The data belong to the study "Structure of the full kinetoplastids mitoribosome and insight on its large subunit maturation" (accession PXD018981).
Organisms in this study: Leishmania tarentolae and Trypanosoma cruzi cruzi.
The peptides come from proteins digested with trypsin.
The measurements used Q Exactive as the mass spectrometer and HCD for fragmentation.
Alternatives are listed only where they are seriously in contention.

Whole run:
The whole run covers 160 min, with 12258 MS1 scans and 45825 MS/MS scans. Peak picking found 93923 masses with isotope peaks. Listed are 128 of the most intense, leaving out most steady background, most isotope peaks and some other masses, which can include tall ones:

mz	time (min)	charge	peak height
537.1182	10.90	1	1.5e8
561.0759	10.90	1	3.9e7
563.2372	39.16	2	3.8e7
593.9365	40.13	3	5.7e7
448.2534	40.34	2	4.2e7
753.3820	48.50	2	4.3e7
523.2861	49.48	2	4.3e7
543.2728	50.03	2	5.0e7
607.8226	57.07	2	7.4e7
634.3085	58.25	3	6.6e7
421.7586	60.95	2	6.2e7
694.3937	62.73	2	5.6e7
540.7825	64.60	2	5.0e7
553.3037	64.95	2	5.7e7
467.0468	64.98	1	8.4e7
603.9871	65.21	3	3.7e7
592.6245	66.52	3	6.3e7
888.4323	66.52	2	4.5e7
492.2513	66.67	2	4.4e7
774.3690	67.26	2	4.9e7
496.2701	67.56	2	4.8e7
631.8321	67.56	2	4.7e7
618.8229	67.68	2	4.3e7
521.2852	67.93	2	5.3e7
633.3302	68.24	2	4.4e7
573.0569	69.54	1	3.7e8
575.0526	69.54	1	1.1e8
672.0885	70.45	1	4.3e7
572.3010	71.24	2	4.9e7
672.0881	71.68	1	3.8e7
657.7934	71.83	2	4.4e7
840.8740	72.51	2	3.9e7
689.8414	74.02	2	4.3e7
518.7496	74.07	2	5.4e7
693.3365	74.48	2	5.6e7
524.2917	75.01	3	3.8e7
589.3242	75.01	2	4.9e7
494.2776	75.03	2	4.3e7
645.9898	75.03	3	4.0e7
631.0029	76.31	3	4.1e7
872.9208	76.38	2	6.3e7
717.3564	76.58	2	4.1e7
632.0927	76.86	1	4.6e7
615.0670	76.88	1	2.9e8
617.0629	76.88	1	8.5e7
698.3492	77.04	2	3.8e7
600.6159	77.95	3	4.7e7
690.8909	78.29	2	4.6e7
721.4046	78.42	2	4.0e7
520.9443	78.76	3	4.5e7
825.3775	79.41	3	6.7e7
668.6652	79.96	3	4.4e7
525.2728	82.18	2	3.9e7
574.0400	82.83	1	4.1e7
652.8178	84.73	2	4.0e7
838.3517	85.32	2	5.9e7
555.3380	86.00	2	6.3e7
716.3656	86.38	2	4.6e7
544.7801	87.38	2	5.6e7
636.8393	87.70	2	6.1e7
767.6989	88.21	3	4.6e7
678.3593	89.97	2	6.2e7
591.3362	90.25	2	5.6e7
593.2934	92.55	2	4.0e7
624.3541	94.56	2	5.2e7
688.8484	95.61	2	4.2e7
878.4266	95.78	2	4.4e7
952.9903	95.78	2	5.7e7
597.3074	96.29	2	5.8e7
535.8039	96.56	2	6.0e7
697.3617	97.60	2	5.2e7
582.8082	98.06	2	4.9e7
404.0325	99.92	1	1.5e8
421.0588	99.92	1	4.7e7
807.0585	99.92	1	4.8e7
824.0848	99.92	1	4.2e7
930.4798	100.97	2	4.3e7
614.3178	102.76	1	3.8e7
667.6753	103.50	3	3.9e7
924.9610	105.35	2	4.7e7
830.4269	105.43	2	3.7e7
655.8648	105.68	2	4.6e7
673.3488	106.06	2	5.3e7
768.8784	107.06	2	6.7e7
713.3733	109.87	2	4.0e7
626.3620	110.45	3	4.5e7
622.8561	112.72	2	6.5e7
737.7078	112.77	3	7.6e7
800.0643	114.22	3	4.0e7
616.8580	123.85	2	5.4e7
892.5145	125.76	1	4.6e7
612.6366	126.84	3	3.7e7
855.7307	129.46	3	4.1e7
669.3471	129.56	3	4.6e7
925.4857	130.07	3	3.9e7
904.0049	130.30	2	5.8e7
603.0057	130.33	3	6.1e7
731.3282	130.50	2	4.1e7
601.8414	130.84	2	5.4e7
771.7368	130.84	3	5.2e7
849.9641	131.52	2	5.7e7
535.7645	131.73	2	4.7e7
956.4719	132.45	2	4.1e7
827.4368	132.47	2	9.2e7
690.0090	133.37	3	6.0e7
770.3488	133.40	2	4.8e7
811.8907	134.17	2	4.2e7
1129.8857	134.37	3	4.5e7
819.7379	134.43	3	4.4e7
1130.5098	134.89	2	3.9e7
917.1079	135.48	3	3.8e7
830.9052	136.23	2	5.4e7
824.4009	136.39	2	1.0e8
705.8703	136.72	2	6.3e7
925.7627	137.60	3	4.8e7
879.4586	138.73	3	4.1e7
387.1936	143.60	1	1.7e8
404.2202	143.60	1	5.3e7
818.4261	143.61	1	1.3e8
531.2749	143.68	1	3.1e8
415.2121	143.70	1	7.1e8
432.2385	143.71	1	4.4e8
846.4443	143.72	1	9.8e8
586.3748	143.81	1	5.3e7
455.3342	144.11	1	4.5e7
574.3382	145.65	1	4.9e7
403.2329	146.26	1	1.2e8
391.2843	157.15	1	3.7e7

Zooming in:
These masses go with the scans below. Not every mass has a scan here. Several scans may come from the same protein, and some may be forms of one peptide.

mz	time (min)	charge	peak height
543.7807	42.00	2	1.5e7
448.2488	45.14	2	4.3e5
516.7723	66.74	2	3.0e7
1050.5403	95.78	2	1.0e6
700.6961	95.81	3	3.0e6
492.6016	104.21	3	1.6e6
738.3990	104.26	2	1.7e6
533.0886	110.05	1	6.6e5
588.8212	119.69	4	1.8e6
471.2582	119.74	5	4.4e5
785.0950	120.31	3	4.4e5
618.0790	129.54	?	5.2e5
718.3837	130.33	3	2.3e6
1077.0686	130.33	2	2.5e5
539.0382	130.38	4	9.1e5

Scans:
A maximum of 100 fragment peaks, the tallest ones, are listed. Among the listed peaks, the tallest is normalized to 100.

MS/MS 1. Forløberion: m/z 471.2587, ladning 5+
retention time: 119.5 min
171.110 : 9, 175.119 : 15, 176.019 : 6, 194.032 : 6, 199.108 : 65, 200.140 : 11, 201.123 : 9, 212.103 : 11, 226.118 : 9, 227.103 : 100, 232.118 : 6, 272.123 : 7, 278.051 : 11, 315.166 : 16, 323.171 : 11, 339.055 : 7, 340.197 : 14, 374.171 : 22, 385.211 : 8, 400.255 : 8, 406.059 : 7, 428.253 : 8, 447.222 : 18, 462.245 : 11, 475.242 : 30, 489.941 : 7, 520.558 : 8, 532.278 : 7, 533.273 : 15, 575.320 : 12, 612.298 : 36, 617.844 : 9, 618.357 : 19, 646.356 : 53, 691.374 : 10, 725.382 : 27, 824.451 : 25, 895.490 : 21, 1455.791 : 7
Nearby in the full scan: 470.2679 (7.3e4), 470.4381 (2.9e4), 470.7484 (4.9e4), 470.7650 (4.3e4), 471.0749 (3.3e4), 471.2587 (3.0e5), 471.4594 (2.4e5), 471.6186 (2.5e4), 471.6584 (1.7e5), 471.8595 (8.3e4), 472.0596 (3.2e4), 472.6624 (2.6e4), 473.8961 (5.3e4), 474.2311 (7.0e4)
Explained peaks: [(175.119, "y1"), (199.108, "PE-CO internal"), (200.140, "b2"), (212.103, "PN internal"), (227.103, "PE internal"), (315.166, "b3"), (340.197, "PNK internal"), (374.171, "PEF internal"), (400.255, "a4"), (428.253, "b4"), (447.222, "DIFA internal"), (475.242, "y3"), (575.320, "b5"), (612.298, "y4"), (617.844, "y10^2"), (646.356, "b6"), (691.374, "y11^2"), (725.382, "y5"), (824.451, "y6"), (895.490, "y7")]
Best candidate: AKDIFAVPEFPNKAVLHNWR
How sure: 99%

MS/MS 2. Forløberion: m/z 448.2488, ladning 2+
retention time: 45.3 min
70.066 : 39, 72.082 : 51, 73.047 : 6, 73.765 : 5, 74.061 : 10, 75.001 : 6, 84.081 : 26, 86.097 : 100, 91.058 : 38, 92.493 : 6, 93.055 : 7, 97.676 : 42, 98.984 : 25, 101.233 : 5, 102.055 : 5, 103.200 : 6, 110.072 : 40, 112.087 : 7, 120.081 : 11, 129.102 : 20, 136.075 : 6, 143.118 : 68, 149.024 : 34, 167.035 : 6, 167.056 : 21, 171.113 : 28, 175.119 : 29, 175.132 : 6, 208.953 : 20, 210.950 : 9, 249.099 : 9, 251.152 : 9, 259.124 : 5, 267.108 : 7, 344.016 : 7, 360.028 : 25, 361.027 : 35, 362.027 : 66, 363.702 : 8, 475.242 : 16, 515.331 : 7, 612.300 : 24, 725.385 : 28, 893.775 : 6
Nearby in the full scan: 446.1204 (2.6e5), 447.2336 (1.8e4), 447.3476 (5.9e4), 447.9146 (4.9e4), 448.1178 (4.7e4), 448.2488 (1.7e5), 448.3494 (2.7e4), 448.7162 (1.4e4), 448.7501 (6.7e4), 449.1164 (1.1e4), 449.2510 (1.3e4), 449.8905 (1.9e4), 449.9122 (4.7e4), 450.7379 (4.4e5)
Compared with scan 1, this peptide measures about 1456.77 Da lighter. Recurring here: scan 1's y1, y3, y4 and y5.
Explained peaks: [(72.082, "immonium V"), (86.097, "immonium L/I"), (110.072, "immonium H"), (112.087, "immonium R-NH3"), (143.118, "a2"), (171.113, "b2"), (175.119, "y1"), (251.152, "LH internal"), (475.242, "y3"), (612.300, "y4"), (725.385, "y5")]
Best candidate: AVLHNWR
How sure: 95%

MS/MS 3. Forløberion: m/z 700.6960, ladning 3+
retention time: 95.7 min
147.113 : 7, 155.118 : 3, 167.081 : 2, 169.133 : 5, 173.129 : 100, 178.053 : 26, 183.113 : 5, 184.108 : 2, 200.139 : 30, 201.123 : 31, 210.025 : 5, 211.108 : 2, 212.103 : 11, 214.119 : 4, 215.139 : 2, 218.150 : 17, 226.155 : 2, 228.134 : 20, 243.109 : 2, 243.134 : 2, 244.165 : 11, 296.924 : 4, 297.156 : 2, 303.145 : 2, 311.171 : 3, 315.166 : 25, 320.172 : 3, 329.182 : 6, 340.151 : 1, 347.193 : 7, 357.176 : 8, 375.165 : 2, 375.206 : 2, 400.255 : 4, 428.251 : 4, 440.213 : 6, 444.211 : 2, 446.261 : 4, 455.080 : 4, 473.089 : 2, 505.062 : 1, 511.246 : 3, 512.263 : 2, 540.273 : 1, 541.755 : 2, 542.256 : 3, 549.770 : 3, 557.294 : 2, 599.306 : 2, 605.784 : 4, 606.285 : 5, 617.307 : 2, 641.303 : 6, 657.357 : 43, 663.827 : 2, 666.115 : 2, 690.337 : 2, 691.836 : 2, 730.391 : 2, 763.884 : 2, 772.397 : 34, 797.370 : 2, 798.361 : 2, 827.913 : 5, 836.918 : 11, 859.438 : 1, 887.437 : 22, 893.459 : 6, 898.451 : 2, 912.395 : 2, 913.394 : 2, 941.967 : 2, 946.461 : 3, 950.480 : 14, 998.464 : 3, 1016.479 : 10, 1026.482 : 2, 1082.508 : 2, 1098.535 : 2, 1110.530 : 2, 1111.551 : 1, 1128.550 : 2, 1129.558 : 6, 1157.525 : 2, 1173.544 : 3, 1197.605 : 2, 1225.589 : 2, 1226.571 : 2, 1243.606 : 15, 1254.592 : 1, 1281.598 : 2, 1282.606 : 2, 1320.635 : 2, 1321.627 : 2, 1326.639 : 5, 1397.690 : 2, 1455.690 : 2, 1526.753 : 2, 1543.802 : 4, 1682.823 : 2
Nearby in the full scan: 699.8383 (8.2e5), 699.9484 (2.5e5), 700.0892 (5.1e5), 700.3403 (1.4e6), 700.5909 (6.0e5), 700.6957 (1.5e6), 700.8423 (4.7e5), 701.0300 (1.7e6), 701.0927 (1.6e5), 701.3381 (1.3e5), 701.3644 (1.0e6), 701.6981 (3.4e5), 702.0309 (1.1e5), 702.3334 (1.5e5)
Explained peaks: [(147.113, "y1"), (173.129, "a2"), (183.113, "b2-H2O"), (184.108, "PN-CO internal"), (200.139, "y2-H2O"), (201.123, "b2"), (212.103, "PN internal"), (214.119, "VN internal"), (215.139, "IE-CO internal"), (218.150, "y2"), (228.134, "NI internal"), (243.134, "IE internal"), (297.156, "b3-H2O"), (311.171, "PNV internal"), (315.166, "b3"), (329.182, "y6^2"), (347.193, "y3"), (357.176, "NIE internal"), (400.255, "a4"), (428.251, "b4"), (440.213, "LDPN internal"), (446.261, "y4"), (557.294, "b5"), (599.306, "b11-H2O^2"), (657.357, "y6"), (763.884, "y14-NH3^2"), (827.913, "b15^2"), (836.918, "y15^2"), (893.459, "y16^2"), (941.967, "b17^2"), (950.480, "y17^2"), (1197.605, "b11-H2O"), (1526.753, "y14-NH3")]
Best candidate: TVNIEPGSNRFLDPNVEAK
How sure: 99%

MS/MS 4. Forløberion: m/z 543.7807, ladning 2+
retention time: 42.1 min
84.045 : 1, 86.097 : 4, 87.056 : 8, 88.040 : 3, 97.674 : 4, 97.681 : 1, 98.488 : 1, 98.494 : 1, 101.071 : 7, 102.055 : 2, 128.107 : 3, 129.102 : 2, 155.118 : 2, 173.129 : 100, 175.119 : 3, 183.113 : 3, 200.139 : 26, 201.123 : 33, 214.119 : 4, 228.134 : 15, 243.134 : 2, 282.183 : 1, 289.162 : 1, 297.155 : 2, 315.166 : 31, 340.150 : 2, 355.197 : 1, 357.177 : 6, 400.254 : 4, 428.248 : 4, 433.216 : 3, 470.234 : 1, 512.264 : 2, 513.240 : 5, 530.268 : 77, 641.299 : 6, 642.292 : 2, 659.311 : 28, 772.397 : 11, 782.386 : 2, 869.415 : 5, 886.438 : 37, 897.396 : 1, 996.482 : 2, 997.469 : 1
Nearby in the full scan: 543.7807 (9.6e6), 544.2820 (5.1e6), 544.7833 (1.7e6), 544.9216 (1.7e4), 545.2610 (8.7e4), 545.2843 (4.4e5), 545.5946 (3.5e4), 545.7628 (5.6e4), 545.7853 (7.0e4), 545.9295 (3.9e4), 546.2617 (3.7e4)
Relative to scan 3, the neutral mass is about 1013.52 Da lighter. The peaks in common include scan 3's b2, b3 and b4.
Explained peaks: [(84.045, "immonium E-H2O"), (86.097, "immonium L/I"), (87.056, "immonium N"), (102.055, "immonium E"), (173.129, "a2"), (175.119, "y1"), (183.113, "b2-H2O"), (200.139, "NI-CO internal"), (201.123, "b2"), (214.119, "VN internal"), (228.134, "NI internal"), (243.134, "IE internal"), (289.162, "y2"), (297.155, "b3-H2O"), (315.166, "b3"), (357.177, "NIE internal"), (400.254, "a4"), (428.248, "b4"), (433.216, "y4"), (513.240, "y5-NH3"), (530.268, "y5"), (641.299, "y6-H2O"), (659.311, "y6"), (772.397, "y7"), (869.415, "y8-NH3"), (886.438, "y8")]
Best candidate: TVNIEPGSNR
How sure: 99%

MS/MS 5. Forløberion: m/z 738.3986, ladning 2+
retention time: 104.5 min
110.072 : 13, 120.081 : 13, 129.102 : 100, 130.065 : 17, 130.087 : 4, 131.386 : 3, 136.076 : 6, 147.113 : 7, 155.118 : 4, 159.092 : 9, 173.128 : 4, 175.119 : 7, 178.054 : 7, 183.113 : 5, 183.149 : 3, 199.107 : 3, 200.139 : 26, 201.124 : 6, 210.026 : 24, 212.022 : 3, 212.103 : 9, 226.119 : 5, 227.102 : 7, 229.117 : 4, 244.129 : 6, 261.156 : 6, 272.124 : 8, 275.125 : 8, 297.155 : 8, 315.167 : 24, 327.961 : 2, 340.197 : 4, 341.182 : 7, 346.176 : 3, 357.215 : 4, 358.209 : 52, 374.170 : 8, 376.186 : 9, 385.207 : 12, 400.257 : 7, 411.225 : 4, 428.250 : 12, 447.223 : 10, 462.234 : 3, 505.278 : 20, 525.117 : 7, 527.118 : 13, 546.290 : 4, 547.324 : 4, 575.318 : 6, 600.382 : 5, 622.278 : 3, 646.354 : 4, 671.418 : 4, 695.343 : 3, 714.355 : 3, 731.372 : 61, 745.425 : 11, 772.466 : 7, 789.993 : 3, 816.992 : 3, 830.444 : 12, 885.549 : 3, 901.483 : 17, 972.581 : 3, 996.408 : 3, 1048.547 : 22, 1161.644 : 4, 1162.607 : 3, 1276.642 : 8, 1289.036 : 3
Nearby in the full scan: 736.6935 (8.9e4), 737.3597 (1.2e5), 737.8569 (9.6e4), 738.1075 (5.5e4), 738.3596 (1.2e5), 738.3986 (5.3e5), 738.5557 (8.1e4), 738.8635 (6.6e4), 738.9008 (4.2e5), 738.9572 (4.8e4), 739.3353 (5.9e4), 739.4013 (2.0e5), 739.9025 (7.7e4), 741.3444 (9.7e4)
Compared with scan 1, this peptide measures about 876.47 Da lighter. Shared peaks include scan 1's b2, b3, b4, b5 and b6.
Explained peaks: [(120.081, "immonium F"), (129.102, "y1-H2O"), (130.087, "y1-NH3"), (147.113, "y1"), (183.113, "b2-NH3"), (199.107, "PE-CO internal"), (200.139, "b2"), (201.124, "DI-CO internal"), (212.103, "PN internal"), (227.102, "PE internal"), (229.117, "DI internal"), (244.129, "y2-NH3"), (261.156, "y2"), (297.155, "b3-H2O"), (315.167, "b3"), (340.197, "y3-H2O"), (341.182, "y3-NH3"), (357.215, "KDI internal"), (358.209, "y3"), (374.170, "PEF internal"), (376.186, "DIF internal"), (400.257, "a4"), (411.225, "b4-NH3"), (428.250, "b4"), (447.223, "DIFA internal"), (505.278, "y4"), (547.324, "a5"), (575.318, "b5"), (646.354, "b6"), (731.372, "y6"), (745.425, "b7"), (830.444, "y7"), (901.483, "y8"), (1048.547, "y9")]
Best candidate: AKDIFAVPEFPNK
How sure: 99%

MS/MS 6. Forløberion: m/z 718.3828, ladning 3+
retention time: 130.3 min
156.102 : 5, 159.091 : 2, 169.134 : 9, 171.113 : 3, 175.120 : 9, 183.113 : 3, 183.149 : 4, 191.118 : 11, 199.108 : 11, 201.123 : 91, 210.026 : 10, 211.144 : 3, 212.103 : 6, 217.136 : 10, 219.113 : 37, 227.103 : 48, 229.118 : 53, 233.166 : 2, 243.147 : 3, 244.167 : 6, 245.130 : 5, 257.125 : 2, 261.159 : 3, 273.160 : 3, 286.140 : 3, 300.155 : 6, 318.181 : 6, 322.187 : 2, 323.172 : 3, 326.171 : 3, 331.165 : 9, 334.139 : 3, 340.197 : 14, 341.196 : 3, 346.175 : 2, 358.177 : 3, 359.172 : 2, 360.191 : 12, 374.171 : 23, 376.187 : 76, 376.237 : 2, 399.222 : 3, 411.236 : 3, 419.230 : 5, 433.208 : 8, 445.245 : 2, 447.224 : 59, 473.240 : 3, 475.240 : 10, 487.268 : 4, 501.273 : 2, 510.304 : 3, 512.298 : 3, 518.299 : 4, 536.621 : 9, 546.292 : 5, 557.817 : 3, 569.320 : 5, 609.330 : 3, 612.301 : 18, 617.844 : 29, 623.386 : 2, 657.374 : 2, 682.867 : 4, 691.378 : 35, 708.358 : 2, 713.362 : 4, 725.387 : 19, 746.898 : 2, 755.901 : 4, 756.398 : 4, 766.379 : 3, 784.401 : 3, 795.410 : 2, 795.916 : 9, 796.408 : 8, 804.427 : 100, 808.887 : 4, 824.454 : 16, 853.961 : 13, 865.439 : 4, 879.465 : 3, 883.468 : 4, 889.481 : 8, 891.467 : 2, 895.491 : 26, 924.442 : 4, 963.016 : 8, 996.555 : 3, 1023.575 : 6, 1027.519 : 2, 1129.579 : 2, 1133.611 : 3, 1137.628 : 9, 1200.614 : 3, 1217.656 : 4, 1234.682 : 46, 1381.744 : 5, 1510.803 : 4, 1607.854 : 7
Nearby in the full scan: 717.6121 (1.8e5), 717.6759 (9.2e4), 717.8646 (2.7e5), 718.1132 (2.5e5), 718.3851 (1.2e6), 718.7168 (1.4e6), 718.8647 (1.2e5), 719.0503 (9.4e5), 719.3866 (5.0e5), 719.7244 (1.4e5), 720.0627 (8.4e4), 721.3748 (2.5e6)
Relative to scan 1, the neutral mass is about 199.13 Da lighter. Recurring here: that scan's y1, y3, y4, y5, y6, y7, y10^2 and y11^2. Shifted by that mass: that scan's b4 to 229.118 (b2 here), b5 to 376.187 (b3 here), b6 to 447.224 (b4 here).
Explained peaks: [(159.091, "immonium W"), (171.113, "AV internal"), (175.120, "y1"), (191.118, "FA-CO internal"), (199.108, "PE-CO internal"), (201.123, "a2"), (212.103, "PN internal"), (217.136, "FP-CO internal"), (219.113, "FA internal"), (227.103, "PE internal"), (229.118, "b2"), (233.166, "IF-CO internal"), (243.147, "NK internal"), (245.130, "FP internal"), (261.159, "IF internal"), (318.181, "FAV internal"), (326.171, "VPE internal"), (340.197, "PNK internal"), (358.177, "b3-H2O"), (359.172, "FPN internal"), (374.171, "PEF internal"), (376.187, "b3"), (411.236, "PNKA internal"), (419.230, "a4"), (447.224, "b4"), (473.240, "VPEF internal"), (475.240, "y3"), (487.268, "FPNK internal"), (510.304, "PNKAV internal"), (512.298, "y8^2"), (518.299, "a5"), (546.292, "b5"), (569.320, "y9^2"), (609.330, "y10-NH3^2"), (612.301, "y4"), (617.844, "y10^2"), (623.386, "PNKAVL internal"), (682.867, "y11-NH3^2"), (691.378, "y11^2"), (708.358, "y5-NH3"), (713.362, "PEFPNK internal"), (725.387, "y5"), (746.898, "y12-H2O^2"), (755.901, "y12^2"), (756.398, "y12^2+i"), (795.916, "y13-NH3^2"), (804.427, "y13^2"), (824.454, "y6"), (853.961, "y14^2"), (889.481, "y15^2"), (895.491, "y7"), (963.016, "y16^2"), (1137.628, "y9"), (1217.656, "y10-NH3"), (1234.682, "y10"), (1381.744, "y11"), (1510.803, "y12"), (1607.854, "y13")]
Best candidate: DIFAVPEFPNKAVLHNWR
How sure: 99%

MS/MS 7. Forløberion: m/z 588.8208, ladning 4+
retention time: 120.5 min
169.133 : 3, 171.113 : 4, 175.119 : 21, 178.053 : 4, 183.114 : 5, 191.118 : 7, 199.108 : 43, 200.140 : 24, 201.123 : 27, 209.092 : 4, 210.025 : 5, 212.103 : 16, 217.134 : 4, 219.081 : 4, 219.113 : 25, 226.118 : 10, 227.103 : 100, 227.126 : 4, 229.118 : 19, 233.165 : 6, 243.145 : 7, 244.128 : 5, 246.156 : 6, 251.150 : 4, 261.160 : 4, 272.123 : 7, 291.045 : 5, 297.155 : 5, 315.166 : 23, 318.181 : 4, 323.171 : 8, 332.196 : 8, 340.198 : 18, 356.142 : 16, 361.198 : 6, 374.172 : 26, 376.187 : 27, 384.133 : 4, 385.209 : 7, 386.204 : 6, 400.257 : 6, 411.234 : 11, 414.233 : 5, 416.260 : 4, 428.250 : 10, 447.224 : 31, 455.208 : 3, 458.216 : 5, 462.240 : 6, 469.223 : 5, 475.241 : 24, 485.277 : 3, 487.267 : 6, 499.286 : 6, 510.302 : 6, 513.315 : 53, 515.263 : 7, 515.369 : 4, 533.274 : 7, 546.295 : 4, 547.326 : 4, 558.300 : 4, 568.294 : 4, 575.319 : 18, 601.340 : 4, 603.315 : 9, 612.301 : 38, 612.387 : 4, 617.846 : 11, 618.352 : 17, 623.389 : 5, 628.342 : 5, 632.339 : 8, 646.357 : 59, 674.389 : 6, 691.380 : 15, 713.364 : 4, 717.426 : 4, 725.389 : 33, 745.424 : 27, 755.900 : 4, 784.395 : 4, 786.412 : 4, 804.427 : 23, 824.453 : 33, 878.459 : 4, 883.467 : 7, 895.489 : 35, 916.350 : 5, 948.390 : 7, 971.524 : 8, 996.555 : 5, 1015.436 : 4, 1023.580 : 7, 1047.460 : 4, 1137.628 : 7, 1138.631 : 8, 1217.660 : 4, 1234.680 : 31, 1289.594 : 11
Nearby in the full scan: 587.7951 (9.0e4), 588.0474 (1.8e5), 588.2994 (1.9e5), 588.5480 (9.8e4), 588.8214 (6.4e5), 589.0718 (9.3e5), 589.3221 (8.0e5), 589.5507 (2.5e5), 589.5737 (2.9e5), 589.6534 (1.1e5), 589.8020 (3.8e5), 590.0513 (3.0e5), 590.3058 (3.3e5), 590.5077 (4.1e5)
Same neutral mass as scan 1, in a different charge state. Recurring here: scan 1's y1, y3, y4, y5, y6, y7, y10^2 and y11^2.
Explained peaks: [(171.113, "AV internal"), (175.119, "y1"), (183.114, "b2-NH3"), (191.118, "FA-CO internal"), (199.108, "PE-CO internal"), (200.140, "b2"), (201.123, "DI-CO internal"), (209.092, "PE-H2O internal"), (212.103, "PN internal"), (219.113, "FA internal"), (227.103, "PE internal"), (229.118, "DI internal"), (233.165, "IF-CO internal"), (243.145, "NK internal"), (244.128, "KD internal"), (251.150, "LH internal"), (261.160, "IF internal"), (297.155, "b3-H2O"), (315.166, "b3"), (318.181, "FAV internal"), (332.196, "IFA internal"), (340.198, "PNK internal"), (361.198, "y2"), (374.172, "PEF internal"), (376.187, "DIF internal"), (400.257, "a4"), (411.234, "PNKA internal"), (428.250, "b4"), (447.224, "DIFA internal"), (458.216, "y3-NH3"), (475.241, "y3"), (487.267, "FPNK internal"), (510.302, "PNKAV internal"), (547.326, "a5"), (575.319, "b5"), (612.301, "y4"), (617.846, "y10^2"), (618.352, "y10^2+i"), (623.389, "PNKAVL internal"), (628.342, "b6-H2O"), (646.357, "b6"), (691.380, "y11^2"), (713.364, "PEFPNK internal"), (717.426, "a7"), (725.389, "y5"), (745.424, "b7"), (755.900, "y12^2"), (804.427, "y13^2"), (824.453, "y6"), (878.459, "y7-NH3"), (895.489, "y7"), (971.524, "b9"), (1023.580, "y8"), (1137.628, "y9"), (1138.631, "y9+i"), (1217.660, "y10-NH3"), (1234.680, "y10")]
Best candidate: AKDIFAVPEFPNKAVLHNWR
How sure: 99%
Probably co-isolated: MSHLVKWDYEPEEVVPQLR, 4+, precursor 589.55. Ions: b2 219.081, y3 416.260, b4 469.223, y4 513.315, b5 568.294, y5 612.387, b10 1289.594

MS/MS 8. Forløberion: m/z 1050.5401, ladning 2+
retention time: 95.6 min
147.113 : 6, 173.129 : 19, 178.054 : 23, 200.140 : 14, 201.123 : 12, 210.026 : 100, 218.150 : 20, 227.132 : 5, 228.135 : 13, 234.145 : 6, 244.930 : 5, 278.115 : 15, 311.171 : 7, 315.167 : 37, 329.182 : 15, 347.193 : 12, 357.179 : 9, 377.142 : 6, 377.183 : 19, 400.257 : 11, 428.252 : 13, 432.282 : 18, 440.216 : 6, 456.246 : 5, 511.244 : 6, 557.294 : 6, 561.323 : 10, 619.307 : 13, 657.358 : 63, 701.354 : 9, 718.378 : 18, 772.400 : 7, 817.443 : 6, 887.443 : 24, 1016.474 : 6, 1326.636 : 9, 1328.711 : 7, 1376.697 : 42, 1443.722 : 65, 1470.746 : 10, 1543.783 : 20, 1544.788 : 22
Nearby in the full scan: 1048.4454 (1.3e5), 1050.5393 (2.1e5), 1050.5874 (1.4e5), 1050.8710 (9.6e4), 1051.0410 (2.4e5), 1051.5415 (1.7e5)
The same neutral mass as scan 3, at another charge and at about the same time. Recurring here: that scan's b2, b3, b4, b5, y1, y2, y3 and y6.
Explained peaks: [(147.113, "y1"), (173.129, "a2"), (200.140, "y2-H2O"), (201.123, "b2"), (218.150, "y2"), (228.135, "NI internal"), (311.171, "PNV internal"), (315.167, "b3"), (329.182, "y3-H2O"), (347.193, "y3"), (357.179, "NIE internal"), (400.257, "a4"), (428.252, "b4"), (440.216, "LDPN internal"), (456.246, "VNIE internal"), (557.294, "b5"), (657.358, "y6"), (772.400, "y14^2"), (1328.711, "b12"), (1443.722, "b13"), (1543.783, "y14"), (1544.788, "y14+i")]
Best candidate: TVNIEPGSNRFLDPNVEAK
How sure: 99%

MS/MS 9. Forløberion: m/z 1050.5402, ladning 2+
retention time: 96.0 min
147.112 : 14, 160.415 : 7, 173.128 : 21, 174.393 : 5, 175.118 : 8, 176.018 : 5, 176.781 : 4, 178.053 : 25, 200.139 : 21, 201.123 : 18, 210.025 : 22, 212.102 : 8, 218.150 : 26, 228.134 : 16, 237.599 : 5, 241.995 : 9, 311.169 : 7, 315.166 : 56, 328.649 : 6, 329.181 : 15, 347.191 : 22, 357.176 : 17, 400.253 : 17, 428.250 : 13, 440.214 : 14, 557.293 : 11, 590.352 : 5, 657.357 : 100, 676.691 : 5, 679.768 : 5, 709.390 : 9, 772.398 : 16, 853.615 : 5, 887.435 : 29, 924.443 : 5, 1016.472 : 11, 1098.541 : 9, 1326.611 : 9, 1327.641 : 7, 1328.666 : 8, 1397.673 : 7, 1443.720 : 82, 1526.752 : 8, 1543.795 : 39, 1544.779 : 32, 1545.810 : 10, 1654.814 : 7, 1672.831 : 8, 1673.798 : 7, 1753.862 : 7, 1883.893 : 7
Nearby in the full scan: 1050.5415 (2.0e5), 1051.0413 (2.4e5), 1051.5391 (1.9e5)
Same precursor as scan 8 and at about the same time. Recurring here: that scan's b4, b5, b13, y1, y2, y3, y6 and y14.
Explained peaks: [(147.112, "y1"), (173.128, "a2"), (200.139, "y2-H2O"), (201.123, "b2"), (212.102, "PN internal"), (218.150, "y2"), (228.134, "NI internal"), (311.169, "PNV internal"), (315.166, "b3"), (329.181, "y3-H2O"), (347.191, "y3"), (357.176, "NIE internal"), (400.253, "a4"), (428.250, "b4"), (440.214, "LDPN internal"), (557.293, "b5"), (657.357, "y6"), (1443.720, "b13"), (1526.752, "y14-NH3"), (1543.795, "y14"), (1654.814, "b15"), (1672.831, "y15")]
Best candidate: TVNIEPGSNRFLDPNVEAK
How sure: 99%

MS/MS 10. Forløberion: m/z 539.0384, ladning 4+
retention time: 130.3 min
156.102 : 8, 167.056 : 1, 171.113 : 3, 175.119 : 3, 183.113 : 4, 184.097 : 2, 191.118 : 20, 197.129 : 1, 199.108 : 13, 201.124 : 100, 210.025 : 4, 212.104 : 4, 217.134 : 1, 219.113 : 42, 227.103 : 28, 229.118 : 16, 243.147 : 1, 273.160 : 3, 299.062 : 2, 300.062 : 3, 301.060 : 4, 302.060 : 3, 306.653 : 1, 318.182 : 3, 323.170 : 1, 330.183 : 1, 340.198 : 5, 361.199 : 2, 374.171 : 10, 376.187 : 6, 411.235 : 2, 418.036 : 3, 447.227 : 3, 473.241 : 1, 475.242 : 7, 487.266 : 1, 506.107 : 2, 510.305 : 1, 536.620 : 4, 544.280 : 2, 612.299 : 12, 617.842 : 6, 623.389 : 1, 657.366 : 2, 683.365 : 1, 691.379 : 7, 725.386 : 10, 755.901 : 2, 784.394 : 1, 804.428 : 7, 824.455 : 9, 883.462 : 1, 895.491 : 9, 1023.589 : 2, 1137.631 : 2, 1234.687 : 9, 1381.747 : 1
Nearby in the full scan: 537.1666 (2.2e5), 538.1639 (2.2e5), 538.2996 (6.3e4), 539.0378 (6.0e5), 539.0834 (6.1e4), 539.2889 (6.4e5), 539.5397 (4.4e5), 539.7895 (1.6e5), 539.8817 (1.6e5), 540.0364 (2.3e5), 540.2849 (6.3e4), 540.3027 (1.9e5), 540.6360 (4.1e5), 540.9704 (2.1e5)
The same neutral mass as scan 6, at another charge and at about the same time. Recurring here: scan 6's y7, y9, y10, y10^2, y11, y11^2, y12^2 and y13^2.
Explained peaks: [(171.113, "AV internal"), (175.119, "y1"), (191.118, "FA-CO internal"), (197.129, "VP internal"), (199.108, "PE-CO internal"), (201.124, "a2"), (212.104, "PN internal"), (219.113, "FA internal"), (227.103, "PE internal"), (229.118, "b2"), (243.147, "NK internal"), (306.653, "y4^2"), (318.182, "FAV internal"), (340.198, "PNK internal"), (361.199, "y2"), (374.171, "PEF internal"), (376.187, "b3"), (411.235, "PNKA internal"), (447.227, "b4"), (473.241, "VPEF internal"), (475.242, "y3"), (487.266, "FPNK internal"), (510.305, "PNKAV internal"), (536.620, "y13^3"), (612.299, "y4"), (617.842, "y10^2"), (623.389, "PNKAVL internal"), (691.379, "y11^2"), (725.386, "y5"), (755.901, "y12^2"), (804.428, "y13^2"), (824.455, "y6"), (895.491, "y7"), (1023.589, "y8"), (1137.631, "y9"), (1234.687, "y10"), (1381.747, "y11")]
Best candidate: DIFAVPEFPNKAVLHNWR
How sure: 99%

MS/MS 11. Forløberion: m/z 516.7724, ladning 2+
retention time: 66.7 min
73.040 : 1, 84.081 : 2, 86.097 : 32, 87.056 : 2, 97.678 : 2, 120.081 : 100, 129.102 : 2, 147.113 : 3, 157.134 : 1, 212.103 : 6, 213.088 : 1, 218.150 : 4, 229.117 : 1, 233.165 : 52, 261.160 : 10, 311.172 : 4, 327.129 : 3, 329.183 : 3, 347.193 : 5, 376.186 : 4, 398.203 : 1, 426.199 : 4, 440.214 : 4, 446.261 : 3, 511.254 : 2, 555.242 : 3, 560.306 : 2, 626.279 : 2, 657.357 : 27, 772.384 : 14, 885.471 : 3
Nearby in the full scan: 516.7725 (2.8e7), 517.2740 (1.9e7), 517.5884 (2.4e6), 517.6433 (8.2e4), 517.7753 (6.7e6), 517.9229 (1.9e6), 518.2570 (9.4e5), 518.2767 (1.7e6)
Against scan 8, the neutral mass is about 1067.54 Da lighter. Recurring here: scan 8's y1, y2, y3 and y6. Shifted by that mass: scan 8's b13 to 376.186 (b3 here).
Explained peaks: [(84.081, "immonium K-NH3"), (86.097, "immonium L/I"), (87.056, "immonium N"), (120.081, "immonium F"), (129.102, "y1-H2O"), (147.113, "y1"), (212.103, "PN internal"), (213.088, "DP internal"), (218.150, "y2"), (229.117, "LD internal"), (233.165, "a2"), (261.160, "b2"), (311.172, "PNV internal"), (327.129, "DPN internal"), (329.183, "y6^2"), (347.193, "y3"), (376.186, "b3"), (426.199, "DPNV internal"), (440.214, "LDPN internal"), (446.261, "y4"), (511.254, "PNVEA internal"), (560.306, "y5"), (657.357, "y6"), (772.384, "y7"), (885.471, "y8")]
Best candidate: FLDPNVEAK
How sure: 99%

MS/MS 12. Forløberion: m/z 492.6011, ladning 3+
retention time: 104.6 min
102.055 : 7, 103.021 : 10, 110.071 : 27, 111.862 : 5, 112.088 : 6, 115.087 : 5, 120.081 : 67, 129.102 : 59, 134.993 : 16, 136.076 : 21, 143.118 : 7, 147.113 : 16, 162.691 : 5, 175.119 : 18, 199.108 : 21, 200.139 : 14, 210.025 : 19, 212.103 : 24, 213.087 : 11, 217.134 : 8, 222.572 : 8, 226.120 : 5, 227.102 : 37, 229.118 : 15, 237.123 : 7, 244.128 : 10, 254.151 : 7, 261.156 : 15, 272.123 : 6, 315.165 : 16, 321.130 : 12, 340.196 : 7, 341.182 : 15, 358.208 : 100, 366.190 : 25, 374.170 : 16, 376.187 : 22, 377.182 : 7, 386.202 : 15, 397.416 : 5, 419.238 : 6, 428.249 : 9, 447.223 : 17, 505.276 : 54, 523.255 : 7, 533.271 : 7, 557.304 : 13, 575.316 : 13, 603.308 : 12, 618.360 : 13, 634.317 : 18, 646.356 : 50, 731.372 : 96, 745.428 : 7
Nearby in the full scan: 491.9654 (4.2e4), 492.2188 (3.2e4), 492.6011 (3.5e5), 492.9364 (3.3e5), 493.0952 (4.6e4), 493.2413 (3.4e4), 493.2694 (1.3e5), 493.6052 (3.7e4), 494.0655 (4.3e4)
Same neutral mass as scan 5, at another charge and at about the same time. The peaks in common include scan 5's b5, b6, b7, y1, y2, y3, y4 and y6.
Explained peaks: [(102.055, "immonium E"), (120.081, "immonium F"), (129.102, "y1-H2O"), (147.113, "y1"), (199.108, "PE-CO internal"), (200.139, "b2"), (212.103, "PN internal"), (227.102, "PE internal"), (229.118, "DI internal"), (244.128, "y2-NH3"), (261.156, "y2"), (315.165, "b3"), (340.196, "y3-H2O"), (341.182, "y3-NH3"), (358.208, "y3"), (366.190, "y6^2"), (374.170, "PEF internal"), (376.187, "DIF internal"), (428.249, "b4"), (447.223, "DIFA internal"), (505.276, "y4"), (557.304, "b5-H2O"), (575.316, "b5"), (618.360, "a6"), (634.317, "y5"), (646.356, "b6"), (731.372, "y6"), (745.428, "b7")]
Best candidate: AKDIFAVPEFPNK
How sure: 99%

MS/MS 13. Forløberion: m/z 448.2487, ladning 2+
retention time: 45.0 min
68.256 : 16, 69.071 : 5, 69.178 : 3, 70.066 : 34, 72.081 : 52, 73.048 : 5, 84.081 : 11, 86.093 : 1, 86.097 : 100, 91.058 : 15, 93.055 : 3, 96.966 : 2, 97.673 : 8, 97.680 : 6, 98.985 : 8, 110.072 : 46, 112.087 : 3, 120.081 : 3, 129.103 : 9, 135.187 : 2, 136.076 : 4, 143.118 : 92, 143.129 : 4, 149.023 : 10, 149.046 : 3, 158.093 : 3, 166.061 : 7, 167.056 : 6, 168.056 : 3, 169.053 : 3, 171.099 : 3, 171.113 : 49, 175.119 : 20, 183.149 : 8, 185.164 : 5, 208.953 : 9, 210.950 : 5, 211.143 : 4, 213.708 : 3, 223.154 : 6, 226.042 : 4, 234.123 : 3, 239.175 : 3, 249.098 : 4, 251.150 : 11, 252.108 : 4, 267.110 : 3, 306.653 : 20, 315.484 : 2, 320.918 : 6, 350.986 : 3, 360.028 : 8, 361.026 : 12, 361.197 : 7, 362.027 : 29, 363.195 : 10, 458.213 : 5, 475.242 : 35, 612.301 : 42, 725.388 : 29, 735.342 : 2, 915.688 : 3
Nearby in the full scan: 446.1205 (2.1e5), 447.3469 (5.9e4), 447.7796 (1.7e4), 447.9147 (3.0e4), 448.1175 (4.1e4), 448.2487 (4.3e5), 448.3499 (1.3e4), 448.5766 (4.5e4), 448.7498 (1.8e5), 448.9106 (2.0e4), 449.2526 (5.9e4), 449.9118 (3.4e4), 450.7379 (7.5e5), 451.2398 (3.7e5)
Same precursor as scan 2 and at about the same time. Recurring here: scan 2's b2, y1, y3, y4 and y5.
Explained peaks: [(72.081, "immonium V"), (86.097, "immonium L/I"), (110.072, "immonium H"), (112.087, "immonium R-NH3"), (143.118, "a2"), (158.093, "y1-NH3"), (171.113, "b2"), (175.119, "y1"), (223.154, "LH-CO internal"), (251.150, "LH internal"), (252.108, "HN internal"), (306.653, "y4^2"), (361.197, "y2"), (363.195, "y5^2"), (458.213, "y3-NH3"), (475.242, "y3"), (612.301, "y4"), (725.388, "y5")]
Best candidate: AVLHNWR
How sure: 99%

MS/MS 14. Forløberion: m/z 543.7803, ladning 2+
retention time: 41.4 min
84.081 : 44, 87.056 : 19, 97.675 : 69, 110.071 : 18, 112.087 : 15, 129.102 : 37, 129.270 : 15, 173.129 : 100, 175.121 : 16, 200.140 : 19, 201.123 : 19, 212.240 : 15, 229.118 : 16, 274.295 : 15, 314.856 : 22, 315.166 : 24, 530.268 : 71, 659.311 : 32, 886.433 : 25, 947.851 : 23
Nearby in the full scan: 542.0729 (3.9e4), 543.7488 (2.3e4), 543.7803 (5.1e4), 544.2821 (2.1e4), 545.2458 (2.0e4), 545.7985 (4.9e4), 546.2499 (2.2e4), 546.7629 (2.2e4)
The same precursor as scan 4. Shared peaks include that scan's b2, b3, y1, y5, y6 and y8.
Explained peaks: [(87.056, "immonium N"), (112.087, "immonium R-NH3"), (173.129, "a2"), (175.121, "y1"), (201.123, "b2"), (315.166, "b3"), (530.268, "y5"), (659.311, "y6"), (886.433, "y8")]
Best candidate: TVNIEPGSNR
How sure: 99%

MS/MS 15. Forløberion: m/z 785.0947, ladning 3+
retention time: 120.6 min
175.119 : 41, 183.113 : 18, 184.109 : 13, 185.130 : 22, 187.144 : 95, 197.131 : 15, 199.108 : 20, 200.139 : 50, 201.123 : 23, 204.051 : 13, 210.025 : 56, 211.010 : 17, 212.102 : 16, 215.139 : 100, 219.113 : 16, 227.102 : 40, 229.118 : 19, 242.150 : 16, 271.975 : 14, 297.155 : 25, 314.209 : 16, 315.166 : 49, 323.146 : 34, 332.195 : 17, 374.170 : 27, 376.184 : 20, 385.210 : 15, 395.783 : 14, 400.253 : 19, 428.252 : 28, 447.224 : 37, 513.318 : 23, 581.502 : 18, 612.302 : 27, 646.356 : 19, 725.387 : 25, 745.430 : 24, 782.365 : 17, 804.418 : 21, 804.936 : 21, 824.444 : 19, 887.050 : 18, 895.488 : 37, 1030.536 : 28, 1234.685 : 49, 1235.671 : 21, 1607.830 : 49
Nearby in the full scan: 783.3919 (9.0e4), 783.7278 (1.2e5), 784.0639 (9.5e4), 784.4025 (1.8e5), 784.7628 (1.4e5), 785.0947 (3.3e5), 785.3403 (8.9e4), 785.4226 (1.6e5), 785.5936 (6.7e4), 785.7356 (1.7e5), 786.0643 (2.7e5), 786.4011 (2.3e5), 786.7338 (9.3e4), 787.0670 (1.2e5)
Explained peaks: [(175.119, "y1"), (183.113, "b2-NH3"), (200.139, "b2"), (297.155, "b3-H2O"), (315.166, "b3"), (332.195, "IFA internal"), (374.170, "PEF internal"), (376.184, "DIF internal"), (400.253, "a4"), (428.252, "b4"), (447.224, "DIFA internal"), (612.302, "y4"), (646.356, "b6"), (725.387, "y5"), (745.430, "b7"), (804.418, "y13^2"), (824.444, "y6"), (895.488, "y7"), (1234.685, "y10"), (1607.830, "y13")]
Best candidate: AKDIFAVPEFPNKAVLHNWR as its M+1 isotope
How sure: 99%

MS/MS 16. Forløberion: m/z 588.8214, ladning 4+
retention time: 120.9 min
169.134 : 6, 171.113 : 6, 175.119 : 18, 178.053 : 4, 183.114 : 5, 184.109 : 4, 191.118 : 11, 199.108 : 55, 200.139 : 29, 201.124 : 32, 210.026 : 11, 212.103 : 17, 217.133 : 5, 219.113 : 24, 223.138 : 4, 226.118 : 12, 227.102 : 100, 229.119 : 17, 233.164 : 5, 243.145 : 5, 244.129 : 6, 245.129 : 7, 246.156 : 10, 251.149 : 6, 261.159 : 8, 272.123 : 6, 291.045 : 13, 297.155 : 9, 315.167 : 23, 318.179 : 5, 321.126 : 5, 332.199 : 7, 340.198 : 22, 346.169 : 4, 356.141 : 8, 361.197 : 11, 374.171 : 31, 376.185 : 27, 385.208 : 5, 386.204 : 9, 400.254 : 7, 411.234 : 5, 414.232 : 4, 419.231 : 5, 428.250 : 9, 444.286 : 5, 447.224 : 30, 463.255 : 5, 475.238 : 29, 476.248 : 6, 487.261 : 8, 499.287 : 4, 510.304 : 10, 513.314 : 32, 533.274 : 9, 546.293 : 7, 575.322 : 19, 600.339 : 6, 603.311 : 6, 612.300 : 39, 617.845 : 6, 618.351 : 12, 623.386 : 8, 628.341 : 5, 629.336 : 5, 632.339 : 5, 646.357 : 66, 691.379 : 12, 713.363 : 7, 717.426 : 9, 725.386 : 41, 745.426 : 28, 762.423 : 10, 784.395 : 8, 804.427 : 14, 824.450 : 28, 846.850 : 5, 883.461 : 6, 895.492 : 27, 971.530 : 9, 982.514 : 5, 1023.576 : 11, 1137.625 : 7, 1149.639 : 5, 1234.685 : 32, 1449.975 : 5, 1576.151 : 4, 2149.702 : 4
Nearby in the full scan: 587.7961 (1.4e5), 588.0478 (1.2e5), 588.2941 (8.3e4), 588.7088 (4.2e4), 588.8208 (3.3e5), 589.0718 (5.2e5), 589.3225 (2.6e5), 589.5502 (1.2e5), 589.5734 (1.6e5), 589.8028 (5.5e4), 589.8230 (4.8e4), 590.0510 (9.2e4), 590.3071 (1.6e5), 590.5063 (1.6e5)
The same neutral mass as scan 1, at another charge. Recurring here: scan 1's y1, y3, y4, y5, y6, y7, y10^2 and y11^2.
Explained peaks: [(175.119, "y1"), (183.114, "b2-NH3"), (200.139, "b2"), (297.155, "b3-H2O"), (315.167, "b3"), (318.179, "FAV internal"), (332.199, "IFA internal"), (340.198, "PNK internal"), (361.197, "y2"), (374.171, "PEF internal"), (376.185, "DIF internal"), (400.254, "a4"), (411.234, "PNKA internal"), (428.250, "b4"), (447.224, "DIFA internal"), (475.238, "y3"), (510.304, "PNKAV internal"), (575.322, "b5"), (612.300, "y4"), (617.845, "y10^2"), (623.386, "PNKAVL internal"), (628.341, "b6-H2O"), (629.336, "b6-NH3"), (646.357, "b6"), (691.379, "y11^2"), (713.363, "PEFPNK internal"), (717.426, "a7"), (725.386, "y5"), (745.426, "b7"), (804.427, "y13^2"), (824.450, "y6"), (895.492, "y7"), (971.530, "b9"), (1023.576, "y8"), (1137.625, "y9"), (1234.685, "y10")]
Best candidate: AKDIFAVPEFPNKAVLHNWR
How sure: 99%

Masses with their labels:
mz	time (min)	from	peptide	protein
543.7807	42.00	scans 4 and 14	TVNIEPGSNR	Ribosomal protein L11, putative (A0A640KJI4)
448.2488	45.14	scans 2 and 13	AVLHNWR	Ribosomal protein L11, putative (A0A640KJI4)
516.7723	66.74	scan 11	FLDPNVEAK	Ribosomal protein L11, putative (A0A640KJI4)
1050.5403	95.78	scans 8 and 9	TVNIEPGSNRFLDPNVEAK	Ribosomal protein L11, putative (A0A640KJI4)
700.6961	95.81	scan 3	TVNIEPGSNRFLDPNVEAK	Ribosomal protein L11, putative (A0A640KJI4)
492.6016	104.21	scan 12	AKDIFAVPEFPNK	Ribosomal protein L11, putative (A0A640KJI4)
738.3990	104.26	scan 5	AKDIFAVPEFPNK	Ribosomal protein L11, putative (A0A640KJI4)
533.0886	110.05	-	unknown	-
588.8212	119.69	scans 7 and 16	AKDIFAVPEFPNKAVLHNWR	Ribosomal protein L11, putative (A0A640KJI4)
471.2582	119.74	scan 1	AKDIFAVPEFPNKAVLHNWR	Ribosomal protein L11, putative (A0A640KJI4)
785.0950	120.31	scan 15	AKDIFAVPEFPNKAVLHNWR as its M+1 isotope	Ribosomal protein L11, putative (A0A640KJI4)
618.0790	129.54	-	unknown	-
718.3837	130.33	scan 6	DIFAVPEFPNKAVLHNWR	Ribosomal protein L11, putative (A0A640KJI4)
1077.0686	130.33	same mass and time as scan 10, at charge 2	DIFAVPEFPNKAVLHNWR	Ribosomal protein L11, putative (A0A640KJI4)
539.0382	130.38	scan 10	DIFAVPEFPNKAVLHNWR	Ribosomal protein L11, putative (A0A640KJI4)

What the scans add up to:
- Scans 1, 2, 3, 4, 5, 6, 7, 8, 9, 10, 11, 12, 13, 14, 15 and 16: 7 peptides of Ribosomal protein L11, putative (LtaPh_2722900, A0A640KJI4). These scans cover residues 16-54 of its 345 residues.